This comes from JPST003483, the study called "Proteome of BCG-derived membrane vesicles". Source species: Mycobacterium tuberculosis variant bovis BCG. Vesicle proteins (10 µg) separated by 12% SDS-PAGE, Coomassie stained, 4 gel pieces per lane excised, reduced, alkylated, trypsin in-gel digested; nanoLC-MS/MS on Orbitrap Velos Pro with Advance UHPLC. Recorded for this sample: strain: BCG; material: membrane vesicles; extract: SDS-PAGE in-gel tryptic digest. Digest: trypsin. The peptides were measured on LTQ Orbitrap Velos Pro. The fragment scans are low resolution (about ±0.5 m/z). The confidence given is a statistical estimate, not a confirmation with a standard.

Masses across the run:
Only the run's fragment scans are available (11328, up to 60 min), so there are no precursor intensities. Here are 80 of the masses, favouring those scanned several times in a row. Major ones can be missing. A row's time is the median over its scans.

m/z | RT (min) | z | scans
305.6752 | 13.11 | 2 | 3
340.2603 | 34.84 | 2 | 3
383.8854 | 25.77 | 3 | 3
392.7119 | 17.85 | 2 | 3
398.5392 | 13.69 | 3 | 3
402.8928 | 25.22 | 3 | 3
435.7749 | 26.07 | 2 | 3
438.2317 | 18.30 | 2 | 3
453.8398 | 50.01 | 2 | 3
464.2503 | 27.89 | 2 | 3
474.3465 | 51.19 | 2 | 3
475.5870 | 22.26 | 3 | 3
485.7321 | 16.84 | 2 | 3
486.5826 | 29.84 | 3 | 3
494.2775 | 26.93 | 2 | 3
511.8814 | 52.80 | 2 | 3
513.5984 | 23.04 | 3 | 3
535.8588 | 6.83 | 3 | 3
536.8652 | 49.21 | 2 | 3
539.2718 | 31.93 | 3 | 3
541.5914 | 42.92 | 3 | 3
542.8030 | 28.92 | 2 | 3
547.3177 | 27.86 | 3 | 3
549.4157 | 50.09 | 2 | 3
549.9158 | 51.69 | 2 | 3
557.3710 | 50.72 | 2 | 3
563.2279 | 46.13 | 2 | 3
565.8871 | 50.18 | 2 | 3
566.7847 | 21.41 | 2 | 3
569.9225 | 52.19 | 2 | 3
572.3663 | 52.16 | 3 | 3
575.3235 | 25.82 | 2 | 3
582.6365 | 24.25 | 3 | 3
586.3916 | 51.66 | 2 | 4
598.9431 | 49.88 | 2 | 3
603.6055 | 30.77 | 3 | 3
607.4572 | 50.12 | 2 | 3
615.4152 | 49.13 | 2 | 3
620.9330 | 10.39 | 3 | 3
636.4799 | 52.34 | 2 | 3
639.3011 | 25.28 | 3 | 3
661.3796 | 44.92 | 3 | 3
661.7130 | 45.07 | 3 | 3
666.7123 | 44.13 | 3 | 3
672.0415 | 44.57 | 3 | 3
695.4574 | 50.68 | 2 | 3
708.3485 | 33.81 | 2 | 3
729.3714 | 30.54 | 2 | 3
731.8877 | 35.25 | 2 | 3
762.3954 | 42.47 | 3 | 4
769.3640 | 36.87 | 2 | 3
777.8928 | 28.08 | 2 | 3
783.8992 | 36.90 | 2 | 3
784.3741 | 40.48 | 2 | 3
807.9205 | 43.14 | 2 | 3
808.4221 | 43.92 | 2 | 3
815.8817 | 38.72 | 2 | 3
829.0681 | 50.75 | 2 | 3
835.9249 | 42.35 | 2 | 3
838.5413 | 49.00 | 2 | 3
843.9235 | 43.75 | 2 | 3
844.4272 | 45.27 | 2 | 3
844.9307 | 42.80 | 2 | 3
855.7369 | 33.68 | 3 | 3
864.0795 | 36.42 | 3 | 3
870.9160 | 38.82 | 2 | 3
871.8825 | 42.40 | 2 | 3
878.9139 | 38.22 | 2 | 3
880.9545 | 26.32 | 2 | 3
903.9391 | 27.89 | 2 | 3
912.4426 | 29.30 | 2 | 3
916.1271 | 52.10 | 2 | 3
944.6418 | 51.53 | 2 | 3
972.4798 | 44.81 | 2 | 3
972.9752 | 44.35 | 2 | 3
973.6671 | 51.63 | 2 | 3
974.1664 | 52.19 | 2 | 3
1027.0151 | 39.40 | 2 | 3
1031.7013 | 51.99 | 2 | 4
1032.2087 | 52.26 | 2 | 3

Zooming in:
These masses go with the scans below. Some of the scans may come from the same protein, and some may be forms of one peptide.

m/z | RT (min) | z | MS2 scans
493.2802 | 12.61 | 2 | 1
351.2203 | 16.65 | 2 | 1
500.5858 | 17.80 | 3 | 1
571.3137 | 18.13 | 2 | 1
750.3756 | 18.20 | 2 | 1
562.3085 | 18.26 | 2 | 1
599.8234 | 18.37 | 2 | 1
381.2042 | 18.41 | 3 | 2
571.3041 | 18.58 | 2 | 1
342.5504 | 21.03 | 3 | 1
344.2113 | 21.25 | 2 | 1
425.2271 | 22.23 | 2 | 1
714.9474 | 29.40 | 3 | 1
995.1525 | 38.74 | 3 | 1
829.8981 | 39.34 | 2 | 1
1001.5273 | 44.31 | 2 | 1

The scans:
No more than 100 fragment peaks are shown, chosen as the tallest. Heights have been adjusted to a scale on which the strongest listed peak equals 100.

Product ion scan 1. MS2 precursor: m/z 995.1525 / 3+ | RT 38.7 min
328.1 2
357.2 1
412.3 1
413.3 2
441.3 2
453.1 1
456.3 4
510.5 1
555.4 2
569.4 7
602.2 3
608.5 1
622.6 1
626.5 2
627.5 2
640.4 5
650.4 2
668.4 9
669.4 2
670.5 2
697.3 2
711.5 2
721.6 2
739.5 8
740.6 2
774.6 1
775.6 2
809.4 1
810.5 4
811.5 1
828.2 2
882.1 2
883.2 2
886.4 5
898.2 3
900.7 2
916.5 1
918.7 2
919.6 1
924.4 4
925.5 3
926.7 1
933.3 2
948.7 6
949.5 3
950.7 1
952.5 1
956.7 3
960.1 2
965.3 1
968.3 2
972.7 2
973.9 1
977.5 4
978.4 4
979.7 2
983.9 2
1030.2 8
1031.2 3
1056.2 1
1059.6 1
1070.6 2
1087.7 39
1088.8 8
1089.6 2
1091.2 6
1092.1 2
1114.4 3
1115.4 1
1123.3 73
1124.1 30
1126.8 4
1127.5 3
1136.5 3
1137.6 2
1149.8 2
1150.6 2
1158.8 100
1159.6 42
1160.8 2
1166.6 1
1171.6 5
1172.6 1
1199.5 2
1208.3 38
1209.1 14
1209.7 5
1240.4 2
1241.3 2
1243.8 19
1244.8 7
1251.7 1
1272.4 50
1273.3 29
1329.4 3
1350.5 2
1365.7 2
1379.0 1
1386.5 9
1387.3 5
Interpretation: LVDIGAVAADYTM[+15.9949]VAILDSASNQHYSSR
Match confidence: 99%
Other contenders: none in contention
Protein: U0002a (Q50448)
Explained peaks:
- b6, 569.4
- b7, 668.4
- b7 iso1, 669.4
- b8, 739.5
- b8 iso1, 740.6
- y16²⁺, 898.2
- y17²⁺, 948.7
- y18²⁺, 1030.2
- y19²⁺, 1087.7
- y20²⁺, 1123.3
- y10, 1136.5
- y10 iso1, 1137.6
- y21²⁺, 1158.8
- b12-H2O, 1171.6
- b12-H2O iso1, 1172.6
- y22²⁺, 1208.3
- y23²⁺, 1243.8
- y24²⁺, 1272.4
- y26²⁺, 1386.5

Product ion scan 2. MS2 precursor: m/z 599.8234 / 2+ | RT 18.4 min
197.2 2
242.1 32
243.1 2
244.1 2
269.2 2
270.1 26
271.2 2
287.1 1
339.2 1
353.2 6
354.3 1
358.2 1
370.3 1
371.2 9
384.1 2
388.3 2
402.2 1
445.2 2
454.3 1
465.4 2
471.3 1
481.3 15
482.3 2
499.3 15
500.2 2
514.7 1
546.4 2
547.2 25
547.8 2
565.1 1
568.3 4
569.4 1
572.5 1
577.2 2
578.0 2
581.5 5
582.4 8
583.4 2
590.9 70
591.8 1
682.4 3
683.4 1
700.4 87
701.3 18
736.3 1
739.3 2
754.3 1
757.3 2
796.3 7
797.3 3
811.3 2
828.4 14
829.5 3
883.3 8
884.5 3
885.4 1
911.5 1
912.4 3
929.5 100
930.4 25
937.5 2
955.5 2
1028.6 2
Interpretation: [+57.0215]-LVTQPGTSNPK
Match confidence: 80%
Other contenders: none in contention
Protein: U0002a (Q50448), if the peptide is right
Explained peaks:
- a2, 242.1
- b2, 270.1
- b3-H2O, 353.2
- b3-H2O iso1, 354.3
- b3, 371.2
- y4, 445.2
- b4-H2O, 481.3
- b4, 499.3
- b4 iso1, 500.2
- a5, 568.3
- prec-H2O²⁺, 590.9
- y7-H2O, 682.4
- y7-H2O iso1, 683.4
- y7, 700.4
- y7 iso1, 701.3
- y8-NH3, 811.3
- y8, 828.4
- y8 iso1, 829.5
- y9-NH3, 912.4
- y9, 929.5
- y9 iso1, 930.4
- b9, 955.5
- y10, 1028.6

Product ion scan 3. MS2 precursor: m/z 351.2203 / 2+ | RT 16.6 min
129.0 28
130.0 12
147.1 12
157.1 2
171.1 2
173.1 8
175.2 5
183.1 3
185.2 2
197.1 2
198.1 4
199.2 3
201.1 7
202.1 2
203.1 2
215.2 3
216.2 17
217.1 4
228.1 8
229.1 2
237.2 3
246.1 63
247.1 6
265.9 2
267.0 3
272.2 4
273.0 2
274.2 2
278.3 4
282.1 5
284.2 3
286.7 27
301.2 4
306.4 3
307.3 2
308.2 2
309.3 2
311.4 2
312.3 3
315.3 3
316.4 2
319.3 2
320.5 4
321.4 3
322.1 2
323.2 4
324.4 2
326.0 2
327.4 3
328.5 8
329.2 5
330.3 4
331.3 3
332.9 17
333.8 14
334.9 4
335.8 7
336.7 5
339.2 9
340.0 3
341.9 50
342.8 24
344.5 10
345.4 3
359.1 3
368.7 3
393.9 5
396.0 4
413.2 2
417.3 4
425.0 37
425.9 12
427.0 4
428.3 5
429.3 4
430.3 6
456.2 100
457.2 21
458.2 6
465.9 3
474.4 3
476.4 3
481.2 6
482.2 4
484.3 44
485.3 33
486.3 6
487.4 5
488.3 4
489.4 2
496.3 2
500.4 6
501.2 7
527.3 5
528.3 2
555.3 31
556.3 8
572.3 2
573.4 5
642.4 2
Interpretation: SIAALAR
Match confidence: 50%
Other contenders: SLAAIAR 50%
These differ only by I and L, which have the same mass.
Protein: Putative ribonuclease VapC45 (vapC45, O53465)
Explained peaks for the first candidate:
- a2, 173.1
- y1, 175.2
- b2-H2O, 183.1
- b2, 201.1
- y2, 246.1
- b3, 272.2
- prec-H2O²⁺, 341.9
- y4, 430.3
- b5, 456.2
- b5 iso1, 457.2
- y5, 501.2
- b6, 527.3
- b6 iso1, 528.3

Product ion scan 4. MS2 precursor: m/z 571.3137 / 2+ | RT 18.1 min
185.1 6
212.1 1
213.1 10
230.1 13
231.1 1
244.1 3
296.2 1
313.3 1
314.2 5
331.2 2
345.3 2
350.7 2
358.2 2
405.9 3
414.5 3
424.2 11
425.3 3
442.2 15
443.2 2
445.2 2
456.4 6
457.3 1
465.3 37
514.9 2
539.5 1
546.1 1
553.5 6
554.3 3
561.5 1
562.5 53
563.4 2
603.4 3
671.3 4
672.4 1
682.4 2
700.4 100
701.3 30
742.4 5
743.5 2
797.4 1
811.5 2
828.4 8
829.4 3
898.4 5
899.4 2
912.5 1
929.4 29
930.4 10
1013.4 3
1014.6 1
Interpretation: LVTQPGTSNPK
Match confidence: 99%
Other contenders: none in contention
Protein: U0002a (Q50448)
Explained peaks:
- a2, 185.1
- b2, 213.1
- y2, 244.1
- b3, 314.2
- y3, 358.2
- b4-H2O, 424.2
- b4, 442.2
- b4 iso1, 443.2
- y4, 445.2
- y9²⁺, 465.3
- y10²⁺, 514.9
- prec-H2O²⁺, 562.5
- y6, 603.4
- y7, 700.4
- y7 iso1, 701.3
- y8, 828.4
- y8 iso1, 829.4
- b9, 898.4
- b9 iso1, 899.4
- y9, 929.4
- y9 iso1, 930.4

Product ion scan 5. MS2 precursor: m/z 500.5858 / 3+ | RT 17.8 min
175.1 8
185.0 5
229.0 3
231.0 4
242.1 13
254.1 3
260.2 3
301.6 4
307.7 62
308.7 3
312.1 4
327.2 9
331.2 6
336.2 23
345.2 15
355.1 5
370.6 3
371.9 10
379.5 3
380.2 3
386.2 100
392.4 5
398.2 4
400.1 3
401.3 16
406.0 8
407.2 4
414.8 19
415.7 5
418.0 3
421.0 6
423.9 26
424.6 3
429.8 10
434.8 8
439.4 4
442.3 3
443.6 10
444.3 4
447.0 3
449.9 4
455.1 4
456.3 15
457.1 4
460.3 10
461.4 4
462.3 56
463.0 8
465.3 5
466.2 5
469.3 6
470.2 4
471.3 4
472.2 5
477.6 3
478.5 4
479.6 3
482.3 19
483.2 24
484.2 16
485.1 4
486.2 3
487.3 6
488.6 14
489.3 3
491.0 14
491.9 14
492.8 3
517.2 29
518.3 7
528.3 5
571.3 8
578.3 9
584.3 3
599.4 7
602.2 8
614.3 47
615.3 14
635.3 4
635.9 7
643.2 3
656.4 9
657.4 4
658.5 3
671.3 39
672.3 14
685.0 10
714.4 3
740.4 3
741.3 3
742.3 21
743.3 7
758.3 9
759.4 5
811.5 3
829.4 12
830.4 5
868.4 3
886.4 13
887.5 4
Interpretation: DDKKDGVAGPGDAVR
Match confidence: 99%
Other contenders: none in contention
Protein: U0002a (Q50448)
Explained peaks:
- y1, 175.1
- b2, 231.0
- y6²⁺, 307.7
- y7-H2O²⁺ or y3-H2O, 327.2
- a3, 331.2
- y7²⁺, 336.2
- y3, 345.2
- y8²⁺, 371.9
- b12³⁺, 386.2
- b9-H2O²⁺, 434.8
- y4-H2O, 442.3
- b9²⁺, 443.6
- y4, 460.3
- y4 iso1, 461.4
- y14³⁺, 462.3
- b10-H2O²⁺, 483.2
- b4, 487.3
- y5, 517.2
- y5 iso1, 518.3
- y12²⁺, 571.3
- b12²⁺, 578.3
- b5, 602.2
- y6, 614.3
- y6 iso1, 615.3
- y13²⁺, 635.3
- y7, 671.3
- y7 iso1, 672.3
- y8, 742.3
- y8 iso1, 743.3
- b7, 758.3
- b7 iso1, 759.4
- b8, 829.4
- b8 iso1, 830.4
- b9, 886.4
- b9 iso1, 887.5

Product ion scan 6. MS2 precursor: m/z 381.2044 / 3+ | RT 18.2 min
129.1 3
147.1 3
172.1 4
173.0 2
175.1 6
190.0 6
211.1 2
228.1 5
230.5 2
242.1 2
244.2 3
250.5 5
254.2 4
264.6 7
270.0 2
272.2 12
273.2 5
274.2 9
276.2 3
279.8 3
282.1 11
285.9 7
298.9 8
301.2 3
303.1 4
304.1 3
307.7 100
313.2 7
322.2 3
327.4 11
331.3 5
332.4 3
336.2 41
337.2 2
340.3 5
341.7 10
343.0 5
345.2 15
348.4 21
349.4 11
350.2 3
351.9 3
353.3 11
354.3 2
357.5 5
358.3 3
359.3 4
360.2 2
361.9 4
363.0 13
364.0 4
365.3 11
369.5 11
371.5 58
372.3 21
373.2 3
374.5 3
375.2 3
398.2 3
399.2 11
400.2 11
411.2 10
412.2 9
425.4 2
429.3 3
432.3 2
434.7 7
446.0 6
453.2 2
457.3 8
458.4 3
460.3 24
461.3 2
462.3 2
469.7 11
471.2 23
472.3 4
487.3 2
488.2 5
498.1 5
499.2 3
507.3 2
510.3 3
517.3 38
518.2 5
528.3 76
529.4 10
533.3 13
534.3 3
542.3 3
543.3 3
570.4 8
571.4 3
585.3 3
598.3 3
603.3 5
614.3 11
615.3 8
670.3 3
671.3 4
Relative to scan 5, this peptide measures about 358.14 Da lighter. The peaks in common include that scan's y3, y4, y5, y6, y6²⁺, y7, y7²⁺ and y8²⁺. Shifted by that mass, divided by the ion's charge: that scan's b5 to 244.2 (b2 here), b7 to 400.2 (b4 here), b8 to 471.2 (b5 here), b9 to 528.3 (b6 here), b12²⁺ to 399.2 (b9²⁺ here).
Interpretation: KDGVAGPGDAVR
Match confidence: 99%
Other contenders: none in contention
Protein: U0002a (Q50448)
Explained peaks:
- y1, 175.1
- b2, 244.2
- y2, 274.2
- b3, 301.2
- y6²⁺, 307.7
- y7²⁺, 336.2
- b8²⁺, 341.7
- y3, 345.2
- y8²⁺, 371.5
- b9²⁺, 399.2
- b4, 400.2
- y4, 460.3
- y4 iso1, 461.3
- b5, 471.2
- b5 iso1, 472.3
- y5, 517.3
- y5 iso1, 518.2
- b6, 528.3
- b6 iso1, 529.4
- y6, 614.3
- y7, 671.3

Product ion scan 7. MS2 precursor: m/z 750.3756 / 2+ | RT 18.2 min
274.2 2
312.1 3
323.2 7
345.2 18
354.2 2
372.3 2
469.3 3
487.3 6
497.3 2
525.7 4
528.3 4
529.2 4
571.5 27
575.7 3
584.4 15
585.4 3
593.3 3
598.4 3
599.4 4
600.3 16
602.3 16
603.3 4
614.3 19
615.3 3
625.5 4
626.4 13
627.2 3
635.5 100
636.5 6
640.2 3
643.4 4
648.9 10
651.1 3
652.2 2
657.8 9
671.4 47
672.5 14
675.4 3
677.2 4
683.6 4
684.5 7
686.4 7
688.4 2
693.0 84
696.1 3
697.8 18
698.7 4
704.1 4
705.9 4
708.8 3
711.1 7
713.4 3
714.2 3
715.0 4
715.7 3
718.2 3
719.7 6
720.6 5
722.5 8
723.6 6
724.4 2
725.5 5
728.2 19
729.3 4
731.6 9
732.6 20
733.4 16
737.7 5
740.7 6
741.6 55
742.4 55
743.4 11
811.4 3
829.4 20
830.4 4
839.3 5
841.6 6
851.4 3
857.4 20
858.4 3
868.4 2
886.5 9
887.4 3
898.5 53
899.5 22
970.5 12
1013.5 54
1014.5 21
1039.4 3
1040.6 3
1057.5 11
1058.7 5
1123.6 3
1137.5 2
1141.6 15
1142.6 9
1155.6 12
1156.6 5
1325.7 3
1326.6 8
Same neutral mass as scan 5, at another charge and at about the same time. Recurring here: that scan's b8, b9, y3, y6, y7, y8, y12²⁺ and y13²⁺.
Interpretation: DDKKDGVAGPGDAVR
Match confidence: 99%
Other contenders: none in contention
Protein: U0002a (Q50448)
Explained peaks:
- y2, 274.2
- y3, 345.2
- b4-H2O, 469.3
- b4, 487.3
- y12²⁺, 571.5
- b5-H2O, 584.4
- b5-H2O iso1, 585.4
- b5, 602.3
- b5 iso1, 603.3
- y6, 614.3
- y6 iso1, 615.3
- y13-H2O²⁺, 626.4
- y13²⁺, 635.5
- y7, 671.4
- y7 iso1, 672.5
- y14²⁺, 693.0
- prec-H2O²⁺, 741.6
- y8, 742.4
- y8 iso1, 743.4
- b8-H2O, 811.4
- b8, 829.4
- b8 iso1, 830.4
- b9-H2O, 868.4
- b9, 886.5
- b9 iso1, 887.4
- y10, 898.5
- y10 iso1, 899.5
- y11, 1013.5
- y11 iso1, 1014.5
- b11, 1040.6
- y12-H2O, 1123.6
- b12-H2O, 1137.5
- y12, 1141.6
- y12 iso1, 1142.6
- b12, 1155.6
- b12 iso1, 1156.6
- b14, 1325.7

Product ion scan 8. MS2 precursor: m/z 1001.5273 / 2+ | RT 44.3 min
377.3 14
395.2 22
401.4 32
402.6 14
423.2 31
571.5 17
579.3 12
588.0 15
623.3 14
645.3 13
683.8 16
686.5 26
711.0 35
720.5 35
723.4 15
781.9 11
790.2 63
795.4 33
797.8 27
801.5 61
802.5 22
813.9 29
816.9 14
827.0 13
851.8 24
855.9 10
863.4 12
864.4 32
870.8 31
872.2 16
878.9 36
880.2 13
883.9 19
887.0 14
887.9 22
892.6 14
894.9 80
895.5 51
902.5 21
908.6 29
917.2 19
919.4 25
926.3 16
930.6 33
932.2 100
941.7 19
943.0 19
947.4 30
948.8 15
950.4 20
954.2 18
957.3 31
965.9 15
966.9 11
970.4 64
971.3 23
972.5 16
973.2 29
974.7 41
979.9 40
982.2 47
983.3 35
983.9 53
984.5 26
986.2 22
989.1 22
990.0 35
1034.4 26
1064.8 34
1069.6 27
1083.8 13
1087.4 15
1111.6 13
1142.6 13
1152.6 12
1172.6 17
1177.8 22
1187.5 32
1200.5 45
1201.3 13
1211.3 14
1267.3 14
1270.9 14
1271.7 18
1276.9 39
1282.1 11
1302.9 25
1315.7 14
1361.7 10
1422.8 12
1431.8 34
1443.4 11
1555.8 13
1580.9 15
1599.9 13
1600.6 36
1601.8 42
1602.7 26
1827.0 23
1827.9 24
Interpretation: unassigned

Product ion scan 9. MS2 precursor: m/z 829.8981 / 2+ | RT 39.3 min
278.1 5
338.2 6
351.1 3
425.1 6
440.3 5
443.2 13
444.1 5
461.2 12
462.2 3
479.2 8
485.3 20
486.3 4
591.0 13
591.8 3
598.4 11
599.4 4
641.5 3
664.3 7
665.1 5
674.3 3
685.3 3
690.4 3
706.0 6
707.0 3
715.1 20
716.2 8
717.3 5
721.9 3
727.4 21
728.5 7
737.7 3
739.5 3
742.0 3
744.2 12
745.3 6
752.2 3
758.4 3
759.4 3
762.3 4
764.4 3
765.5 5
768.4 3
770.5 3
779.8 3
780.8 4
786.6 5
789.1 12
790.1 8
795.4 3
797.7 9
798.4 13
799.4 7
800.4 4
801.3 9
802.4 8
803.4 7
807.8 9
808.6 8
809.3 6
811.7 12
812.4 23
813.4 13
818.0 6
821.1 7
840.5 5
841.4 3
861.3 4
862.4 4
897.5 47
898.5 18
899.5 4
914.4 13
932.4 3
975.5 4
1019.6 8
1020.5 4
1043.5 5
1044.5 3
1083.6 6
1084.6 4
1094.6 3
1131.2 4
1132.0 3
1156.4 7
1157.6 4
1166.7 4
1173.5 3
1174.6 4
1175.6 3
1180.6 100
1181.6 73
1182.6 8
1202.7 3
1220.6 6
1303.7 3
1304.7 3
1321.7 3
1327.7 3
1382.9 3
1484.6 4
Interpretation: ETTM[+15.9949]PWGLEIFYR
Match confidence: 99%
Other contenders: none in contention
Protein: Phosphatidylglycerol--prolipoprotein diacylglyceryl transferase (lgt, P9WK93)
Explained peaks:
- y2, 338.2
- b4-H2O, 461.2
- b4-H2O iso1, 462.2
- b4, 479.2
- y3, 485.3
- y3 iso1, 486.3
- y9²⁺, 591.0
- y4, 598.4
- y4 iso1, 599.4
- y10²⁺, 664.3
- y11²⁺, 715.1
- y5, 727.4
- y5 iso1, 728.5
- b6-H2O, 744.2
- b6-H2O iso1, 745.3
- b6, 762.3
- b7-H2O, 801.3
- y6, 840.5
- y6 iso1, 841.4
- y7, 897.5
- y7 iso1, 898.5
- b8-H2O, 914.4
- b8, 932.4
- b9-H2O, 1043.5
- b9-H2O iso1, 1044.5
- y8, 1083.6
- y8 iso1, 1084.6
- b10-H2O, 1156.4
- b10-H2O iso1, 1157.6
- b10, 1174.6
- b10 iso1, 1175.6
- y9, 1180.6
- y9 iso1, 1181.6
- b11, 1321.7
- y10, 1327.7
- b12, 1484.6

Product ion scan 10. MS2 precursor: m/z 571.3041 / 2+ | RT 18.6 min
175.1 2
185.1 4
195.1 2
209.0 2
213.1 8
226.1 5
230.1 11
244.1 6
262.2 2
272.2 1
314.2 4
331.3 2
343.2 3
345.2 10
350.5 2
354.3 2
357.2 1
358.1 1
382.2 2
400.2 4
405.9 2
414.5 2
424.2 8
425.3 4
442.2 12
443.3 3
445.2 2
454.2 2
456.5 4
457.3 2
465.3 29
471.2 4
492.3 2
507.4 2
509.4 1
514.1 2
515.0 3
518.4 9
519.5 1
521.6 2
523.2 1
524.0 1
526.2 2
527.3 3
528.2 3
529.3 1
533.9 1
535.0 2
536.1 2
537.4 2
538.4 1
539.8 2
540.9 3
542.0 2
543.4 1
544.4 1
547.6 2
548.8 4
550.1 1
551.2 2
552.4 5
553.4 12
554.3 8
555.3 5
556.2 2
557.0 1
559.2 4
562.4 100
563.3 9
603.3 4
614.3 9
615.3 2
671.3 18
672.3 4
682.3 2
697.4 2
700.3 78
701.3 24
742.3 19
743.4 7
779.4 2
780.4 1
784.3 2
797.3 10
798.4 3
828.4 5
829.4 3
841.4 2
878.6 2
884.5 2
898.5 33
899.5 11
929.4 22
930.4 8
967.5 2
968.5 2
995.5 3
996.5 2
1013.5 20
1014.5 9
The same neutral mass as scan 6, in a different charge state and at about the same time. Shared peaks include scan 6's b2, b4, b5, b6, y1, y3, y6 and y7.
Interpretation: KDGVAGPGDAVR
Match confidence: 99%
Other contenders: none in contention
Protein: U0002a (Q50448)
Explained peaks:
- y1, 175.1
- b2-H2O, 226.1
- b2, 244.1
- y3, 345.2
- b4, 400.2
- y4-H2O, 442.2
- b5, 471.2
- y11²⁺, 507.4
- b6, 528.2
- prec-H2O²⁺, 562.4
- y6, 614.3
- y6 iso1, 615.3
- y7, 671.3
- y7 iso1, 672.3
- b8, 682.3
- y8, 742.3
- y8 iso1, 743.4
- b9, 797.3
- b9 iso1, 798.4
- y10, 898.5
- y10 iso1, 899.5
- b11, 967.5
- b11 iso1, 968.5
- y11-H2O, 995.5
- y11, 1013.5
- y11 iso1, 1014.5

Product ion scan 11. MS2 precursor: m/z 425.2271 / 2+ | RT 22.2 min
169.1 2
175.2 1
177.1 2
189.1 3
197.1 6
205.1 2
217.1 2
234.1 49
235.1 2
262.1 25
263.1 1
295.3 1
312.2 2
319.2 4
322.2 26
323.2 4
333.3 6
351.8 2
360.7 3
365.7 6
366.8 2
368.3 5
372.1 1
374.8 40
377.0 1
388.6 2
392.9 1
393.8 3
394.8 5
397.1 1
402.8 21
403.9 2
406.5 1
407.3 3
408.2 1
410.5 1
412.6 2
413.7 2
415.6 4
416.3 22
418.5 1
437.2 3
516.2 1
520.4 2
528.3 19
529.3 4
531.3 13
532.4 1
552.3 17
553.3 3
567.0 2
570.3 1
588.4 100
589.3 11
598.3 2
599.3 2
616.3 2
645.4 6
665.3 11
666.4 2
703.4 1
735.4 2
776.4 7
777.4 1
Interpretation: [+57.0215]-GFGPTVSK
Match confidence: 70%
Other contenders: none in contention
Protein: U0002a (Q50448), if the peptide is right
Explained peaks:
- a2 or y2, 234.1
- b2, 262.1
- b3, 319.2
- y3, 333.3
- y7²⁺, 368.3
- y5, 531.3
- y5 iso1, 532.4
- y6, 588.4
- y6 iso1, 589.3
- b6, 616.3
- y7, 735.4

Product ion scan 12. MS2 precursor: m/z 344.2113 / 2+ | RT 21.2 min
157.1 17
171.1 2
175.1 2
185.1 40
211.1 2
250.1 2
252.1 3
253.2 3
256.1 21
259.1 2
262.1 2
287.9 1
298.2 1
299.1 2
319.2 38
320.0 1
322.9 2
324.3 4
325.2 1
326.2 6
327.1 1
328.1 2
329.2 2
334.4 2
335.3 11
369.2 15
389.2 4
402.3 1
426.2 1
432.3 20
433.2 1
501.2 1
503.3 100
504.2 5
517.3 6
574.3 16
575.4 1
Interpretation: LAALGSR
Match confidence: 99%
Other contenders: none in contention
Protein: Uncharacterized protein Rv2219 (Rv2219, P9WLI1)
Explained peaks:
- a2 or y1-H2O, 157.1
- y1, 175.1
- b2, 185.1
- y5²⁺, 252.1
- b3, 256.1
- y3, 319.2
- prec-H2O²⁺, 335.3
- b4, 369.2
- y4, 432.3
- y4 iso1, 433.2
- y5, 503.3
- y5 iso1, 504.2
- y6, 574.3
- y6 iso1, 575.4

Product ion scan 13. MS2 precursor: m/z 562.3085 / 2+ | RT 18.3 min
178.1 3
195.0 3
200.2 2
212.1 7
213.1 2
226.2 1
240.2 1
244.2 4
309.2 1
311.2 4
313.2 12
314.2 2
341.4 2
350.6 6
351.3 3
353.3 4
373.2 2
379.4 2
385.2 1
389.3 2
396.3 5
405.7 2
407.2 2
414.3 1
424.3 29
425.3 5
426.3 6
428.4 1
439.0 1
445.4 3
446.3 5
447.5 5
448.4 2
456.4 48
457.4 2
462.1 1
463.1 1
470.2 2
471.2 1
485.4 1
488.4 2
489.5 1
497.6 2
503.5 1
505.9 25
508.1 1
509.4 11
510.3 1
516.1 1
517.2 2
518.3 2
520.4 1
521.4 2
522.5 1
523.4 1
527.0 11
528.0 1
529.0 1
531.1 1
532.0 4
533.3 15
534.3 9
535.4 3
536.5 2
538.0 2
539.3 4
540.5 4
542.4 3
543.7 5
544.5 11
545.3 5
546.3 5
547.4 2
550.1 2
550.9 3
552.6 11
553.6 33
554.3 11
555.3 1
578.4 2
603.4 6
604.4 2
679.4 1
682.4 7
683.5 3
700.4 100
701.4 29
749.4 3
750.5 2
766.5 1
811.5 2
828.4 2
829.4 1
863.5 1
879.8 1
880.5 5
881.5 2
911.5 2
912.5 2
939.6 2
Compared with scan 4, the neutral mass is about 18.01 Da lighter. Shared peaks include that scan's y2, y4, y6, y7 and y8. Moved by the same mass, divided by the ion's charge: that scan's b4 to 424.3, b9 to 880.5, y9²⁺ to 456.4, y10²⁺ to 505.9.
Interpretation: LVT[-18.0106]QPGTSNPK
Match confidence: 90%
Other contenders: none in contention
Protein: U0002a (Q50448)
Explained peaks:
- y2, 244.2
- a4, 396.3
- b4, 424.3
- b4 iso1, 425.3
- y4, 445.4
- y9²⁺, 456.4
- y10²⁺, 505.9
- y5, 546.3
- y5 iso1, 547.4
- prec-H2O²⁺, 553.6
- prec-NH3²⁺, 554.3
- y6, 603.4
- y6 iso1, 604.4
- y7-H2O, 682.4
- y7-H2O iso1, 683.5
- y7, 700.4
- y7 iso1, 701.4
- b8-NH3, 749.4
- b8-NH3 iso1, 750.5
- y8-NH3, 811.5
- y8, 828.4
- y8 iso1, 829.4
- b9, 880.5
- b9 iso1, 881.5

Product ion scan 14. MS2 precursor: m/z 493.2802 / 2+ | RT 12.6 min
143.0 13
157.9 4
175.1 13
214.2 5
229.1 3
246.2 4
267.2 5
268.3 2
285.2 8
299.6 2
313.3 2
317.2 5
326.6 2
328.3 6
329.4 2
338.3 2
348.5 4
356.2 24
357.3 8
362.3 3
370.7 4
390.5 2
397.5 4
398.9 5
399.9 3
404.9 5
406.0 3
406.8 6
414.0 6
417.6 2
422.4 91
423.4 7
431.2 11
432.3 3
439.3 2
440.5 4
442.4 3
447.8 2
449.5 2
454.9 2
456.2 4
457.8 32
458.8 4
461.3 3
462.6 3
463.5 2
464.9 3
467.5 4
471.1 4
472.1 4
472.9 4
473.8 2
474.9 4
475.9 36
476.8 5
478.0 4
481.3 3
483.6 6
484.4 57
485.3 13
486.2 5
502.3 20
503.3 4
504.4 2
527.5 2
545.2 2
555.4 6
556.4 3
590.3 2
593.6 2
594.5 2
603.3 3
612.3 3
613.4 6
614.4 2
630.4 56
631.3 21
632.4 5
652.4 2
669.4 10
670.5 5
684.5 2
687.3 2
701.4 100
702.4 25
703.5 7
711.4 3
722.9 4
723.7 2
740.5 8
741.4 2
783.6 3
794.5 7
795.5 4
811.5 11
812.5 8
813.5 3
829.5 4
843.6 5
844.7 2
Interpretation: AAK[+14.0157]AQANAAR
Match confidence: 90%
Other contenders: none in contention
Protein: Uncharacterized protein Rv2219 (Rv2219, P9WLI1)
Explained peaks:
- b2, 143.0
- y1, 175.1
- y2-NH3, 229.1
- y2, 246.2
- b3-H2O, 267.2
- b3, 285.2
- y3, 317.2
- a4, 328.3
- b4, 356.2
- b4 iso1, 357.3
- y8²⁺, 422.4
- y4, 431.2
- y4 iso1, 432.3
- y9²⁺, 457.8
- prec-H2O²⁺, 484.4
- y5, 502.3
- y5 iso1, 503.3
- b6, 555.4
- b6 iso1, 556.4
- y6, 630.4
- y6 iso1, 631.3
- b7-NH3, 652.4
- b7, 669.4
- b7 iso1, 670.5
- y7, 701.4
- y7 iso1, 702.4
- b8, 740.5
- b8 iso1, 741.4
- b9-NH3, 794.5
- b9-NH3 iso1, 795.5
- b9, 811.5
- y8, 843.6
- y8 iso1, 844.7

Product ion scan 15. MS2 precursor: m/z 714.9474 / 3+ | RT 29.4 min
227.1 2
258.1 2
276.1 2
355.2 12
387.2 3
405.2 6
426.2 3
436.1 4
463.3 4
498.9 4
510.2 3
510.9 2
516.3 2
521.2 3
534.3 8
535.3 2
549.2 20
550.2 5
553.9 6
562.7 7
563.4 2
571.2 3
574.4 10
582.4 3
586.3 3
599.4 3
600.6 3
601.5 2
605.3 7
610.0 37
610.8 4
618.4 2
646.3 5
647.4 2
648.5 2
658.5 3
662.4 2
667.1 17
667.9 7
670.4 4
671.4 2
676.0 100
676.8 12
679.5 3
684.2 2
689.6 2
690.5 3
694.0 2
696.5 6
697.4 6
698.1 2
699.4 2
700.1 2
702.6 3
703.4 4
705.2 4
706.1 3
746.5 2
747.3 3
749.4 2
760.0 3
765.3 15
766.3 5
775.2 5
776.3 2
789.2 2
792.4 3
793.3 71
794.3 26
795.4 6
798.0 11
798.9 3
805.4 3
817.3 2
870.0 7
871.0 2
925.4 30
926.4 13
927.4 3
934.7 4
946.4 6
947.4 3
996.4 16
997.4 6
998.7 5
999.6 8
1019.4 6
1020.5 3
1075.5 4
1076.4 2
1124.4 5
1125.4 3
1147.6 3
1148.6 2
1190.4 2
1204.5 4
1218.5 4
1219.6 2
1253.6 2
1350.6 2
Interpretation: unknown

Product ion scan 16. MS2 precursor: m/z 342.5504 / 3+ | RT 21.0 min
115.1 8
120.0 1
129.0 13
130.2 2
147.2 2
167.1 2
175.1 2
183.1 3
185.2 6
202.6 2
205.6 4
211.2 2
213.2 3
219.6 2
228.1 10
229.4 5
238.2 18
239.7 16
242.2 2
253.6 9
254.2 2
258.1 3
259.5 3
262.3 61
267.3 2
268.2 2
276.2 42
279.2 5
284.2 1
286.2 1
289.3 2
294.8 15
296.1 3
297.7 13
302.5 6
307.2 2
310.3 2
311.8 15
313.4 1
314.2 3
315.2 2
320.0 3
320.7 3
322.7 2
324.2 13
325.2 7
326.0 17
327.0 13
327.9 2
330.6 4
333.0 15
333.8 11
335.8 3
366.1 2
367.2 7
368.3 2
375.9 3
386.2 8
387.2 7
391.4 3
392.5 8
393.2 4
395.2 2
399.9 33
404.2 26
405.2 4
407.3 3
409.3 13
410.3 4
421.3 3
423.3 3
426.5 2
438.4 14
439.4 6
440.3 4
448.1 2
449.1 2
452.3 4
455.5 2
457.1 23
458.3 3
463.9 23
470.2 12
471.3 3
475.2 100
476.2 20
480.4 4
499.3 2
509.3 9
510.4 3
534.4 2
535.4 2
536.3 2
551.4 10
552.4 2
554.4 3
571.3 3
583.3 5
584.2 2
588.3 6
Interpretation: VKPLLAQEK
Match confidence: 99%
Other contenders: none in contention
Protein: Uncharacterized protein Rv2219 (Rv2219, P9WLI1)
Explained peaks:
- y1, 147.2
- b2, 228.1
- y4²⁺, 238.2
- y2 or b5²⁺, 276.2
- y5²⁺, 294.8
- b6²⁺, 311.8
- y7²⁺, 399.9
- y3, 404.2
- y3 iso1, 405.2
- b4, 438.4
- y8²⁺, 463.9
- y4, 475.2
- y4 iso1, 476.2
- b5, 551.4
- b5 iso1, 552.4
- y5, 588.3

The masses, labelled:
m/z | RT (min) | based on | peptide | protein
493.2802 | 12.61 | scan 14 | AAK[+14.0157]AQANAAR | Rv2219
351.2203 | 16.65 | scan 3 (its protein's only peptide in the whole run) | SIAALAR (I or L uncertain) | vapC45 (rests on one peptide)
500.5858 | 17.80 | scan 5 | DDKKDGVAGPGDAVR | U0002a (Q50448)
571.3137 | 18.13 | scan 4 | LVTQPGTSNPK | U0002a (Q50448)
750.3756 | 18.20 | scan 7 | DDKKDGVAGPGDAVR | U0002a (Q50448)
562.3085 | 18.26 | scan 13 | LVT[-18.0106]QPGTSNPK | U0002a (Q50448)
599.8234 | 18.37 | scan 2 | [+57.0215]-LVTQPGTSNPK (uncertain) | U0002a (Q50448), if the peptide is right
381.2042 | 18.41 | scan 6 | KDGVAGPGDAVR | U0002a (Q50448)
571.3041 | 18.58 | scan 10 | KDGVAGPGDAVR | U0002a (Q50448)
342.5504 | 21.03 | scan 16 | VKPLLAQEK | Rv2219
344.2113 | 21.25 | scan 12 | LAALGSR | Rv2219
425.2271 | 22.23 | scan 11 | [+57.0215]-GFGPTVSK (uncertain) | U0002a (Q50448), if the peptide is right
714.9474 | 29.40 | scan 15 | no label | -
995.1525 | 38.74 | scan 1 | LVDIGAVAADYTM[+15.9949]VAILDSASNQHYSSR | U0002a (Q50448)
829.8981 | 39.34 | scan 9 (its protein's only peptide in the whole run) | ETTM[+15.9949]PWGLEIFYR | lgt (rests on one peptide)
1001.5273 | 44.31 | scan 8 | no label | -

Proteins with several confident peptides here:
- Scans 1, 4, 5, 6, 7, 10 and 13: 4 peptides of U0002a (Q50448). These scans cover residues 92-106, 112-122 and 150-177 of its 299 residues. Scans 2 and 11 may belong here too.
- Scans 12, 14 and 16: 3 peptides of Uncharacterized protein Rv2219 (Rv2219, P9WLI1). These scans cover residues 12-21, 157-165 and 217-223 of its 250 residues.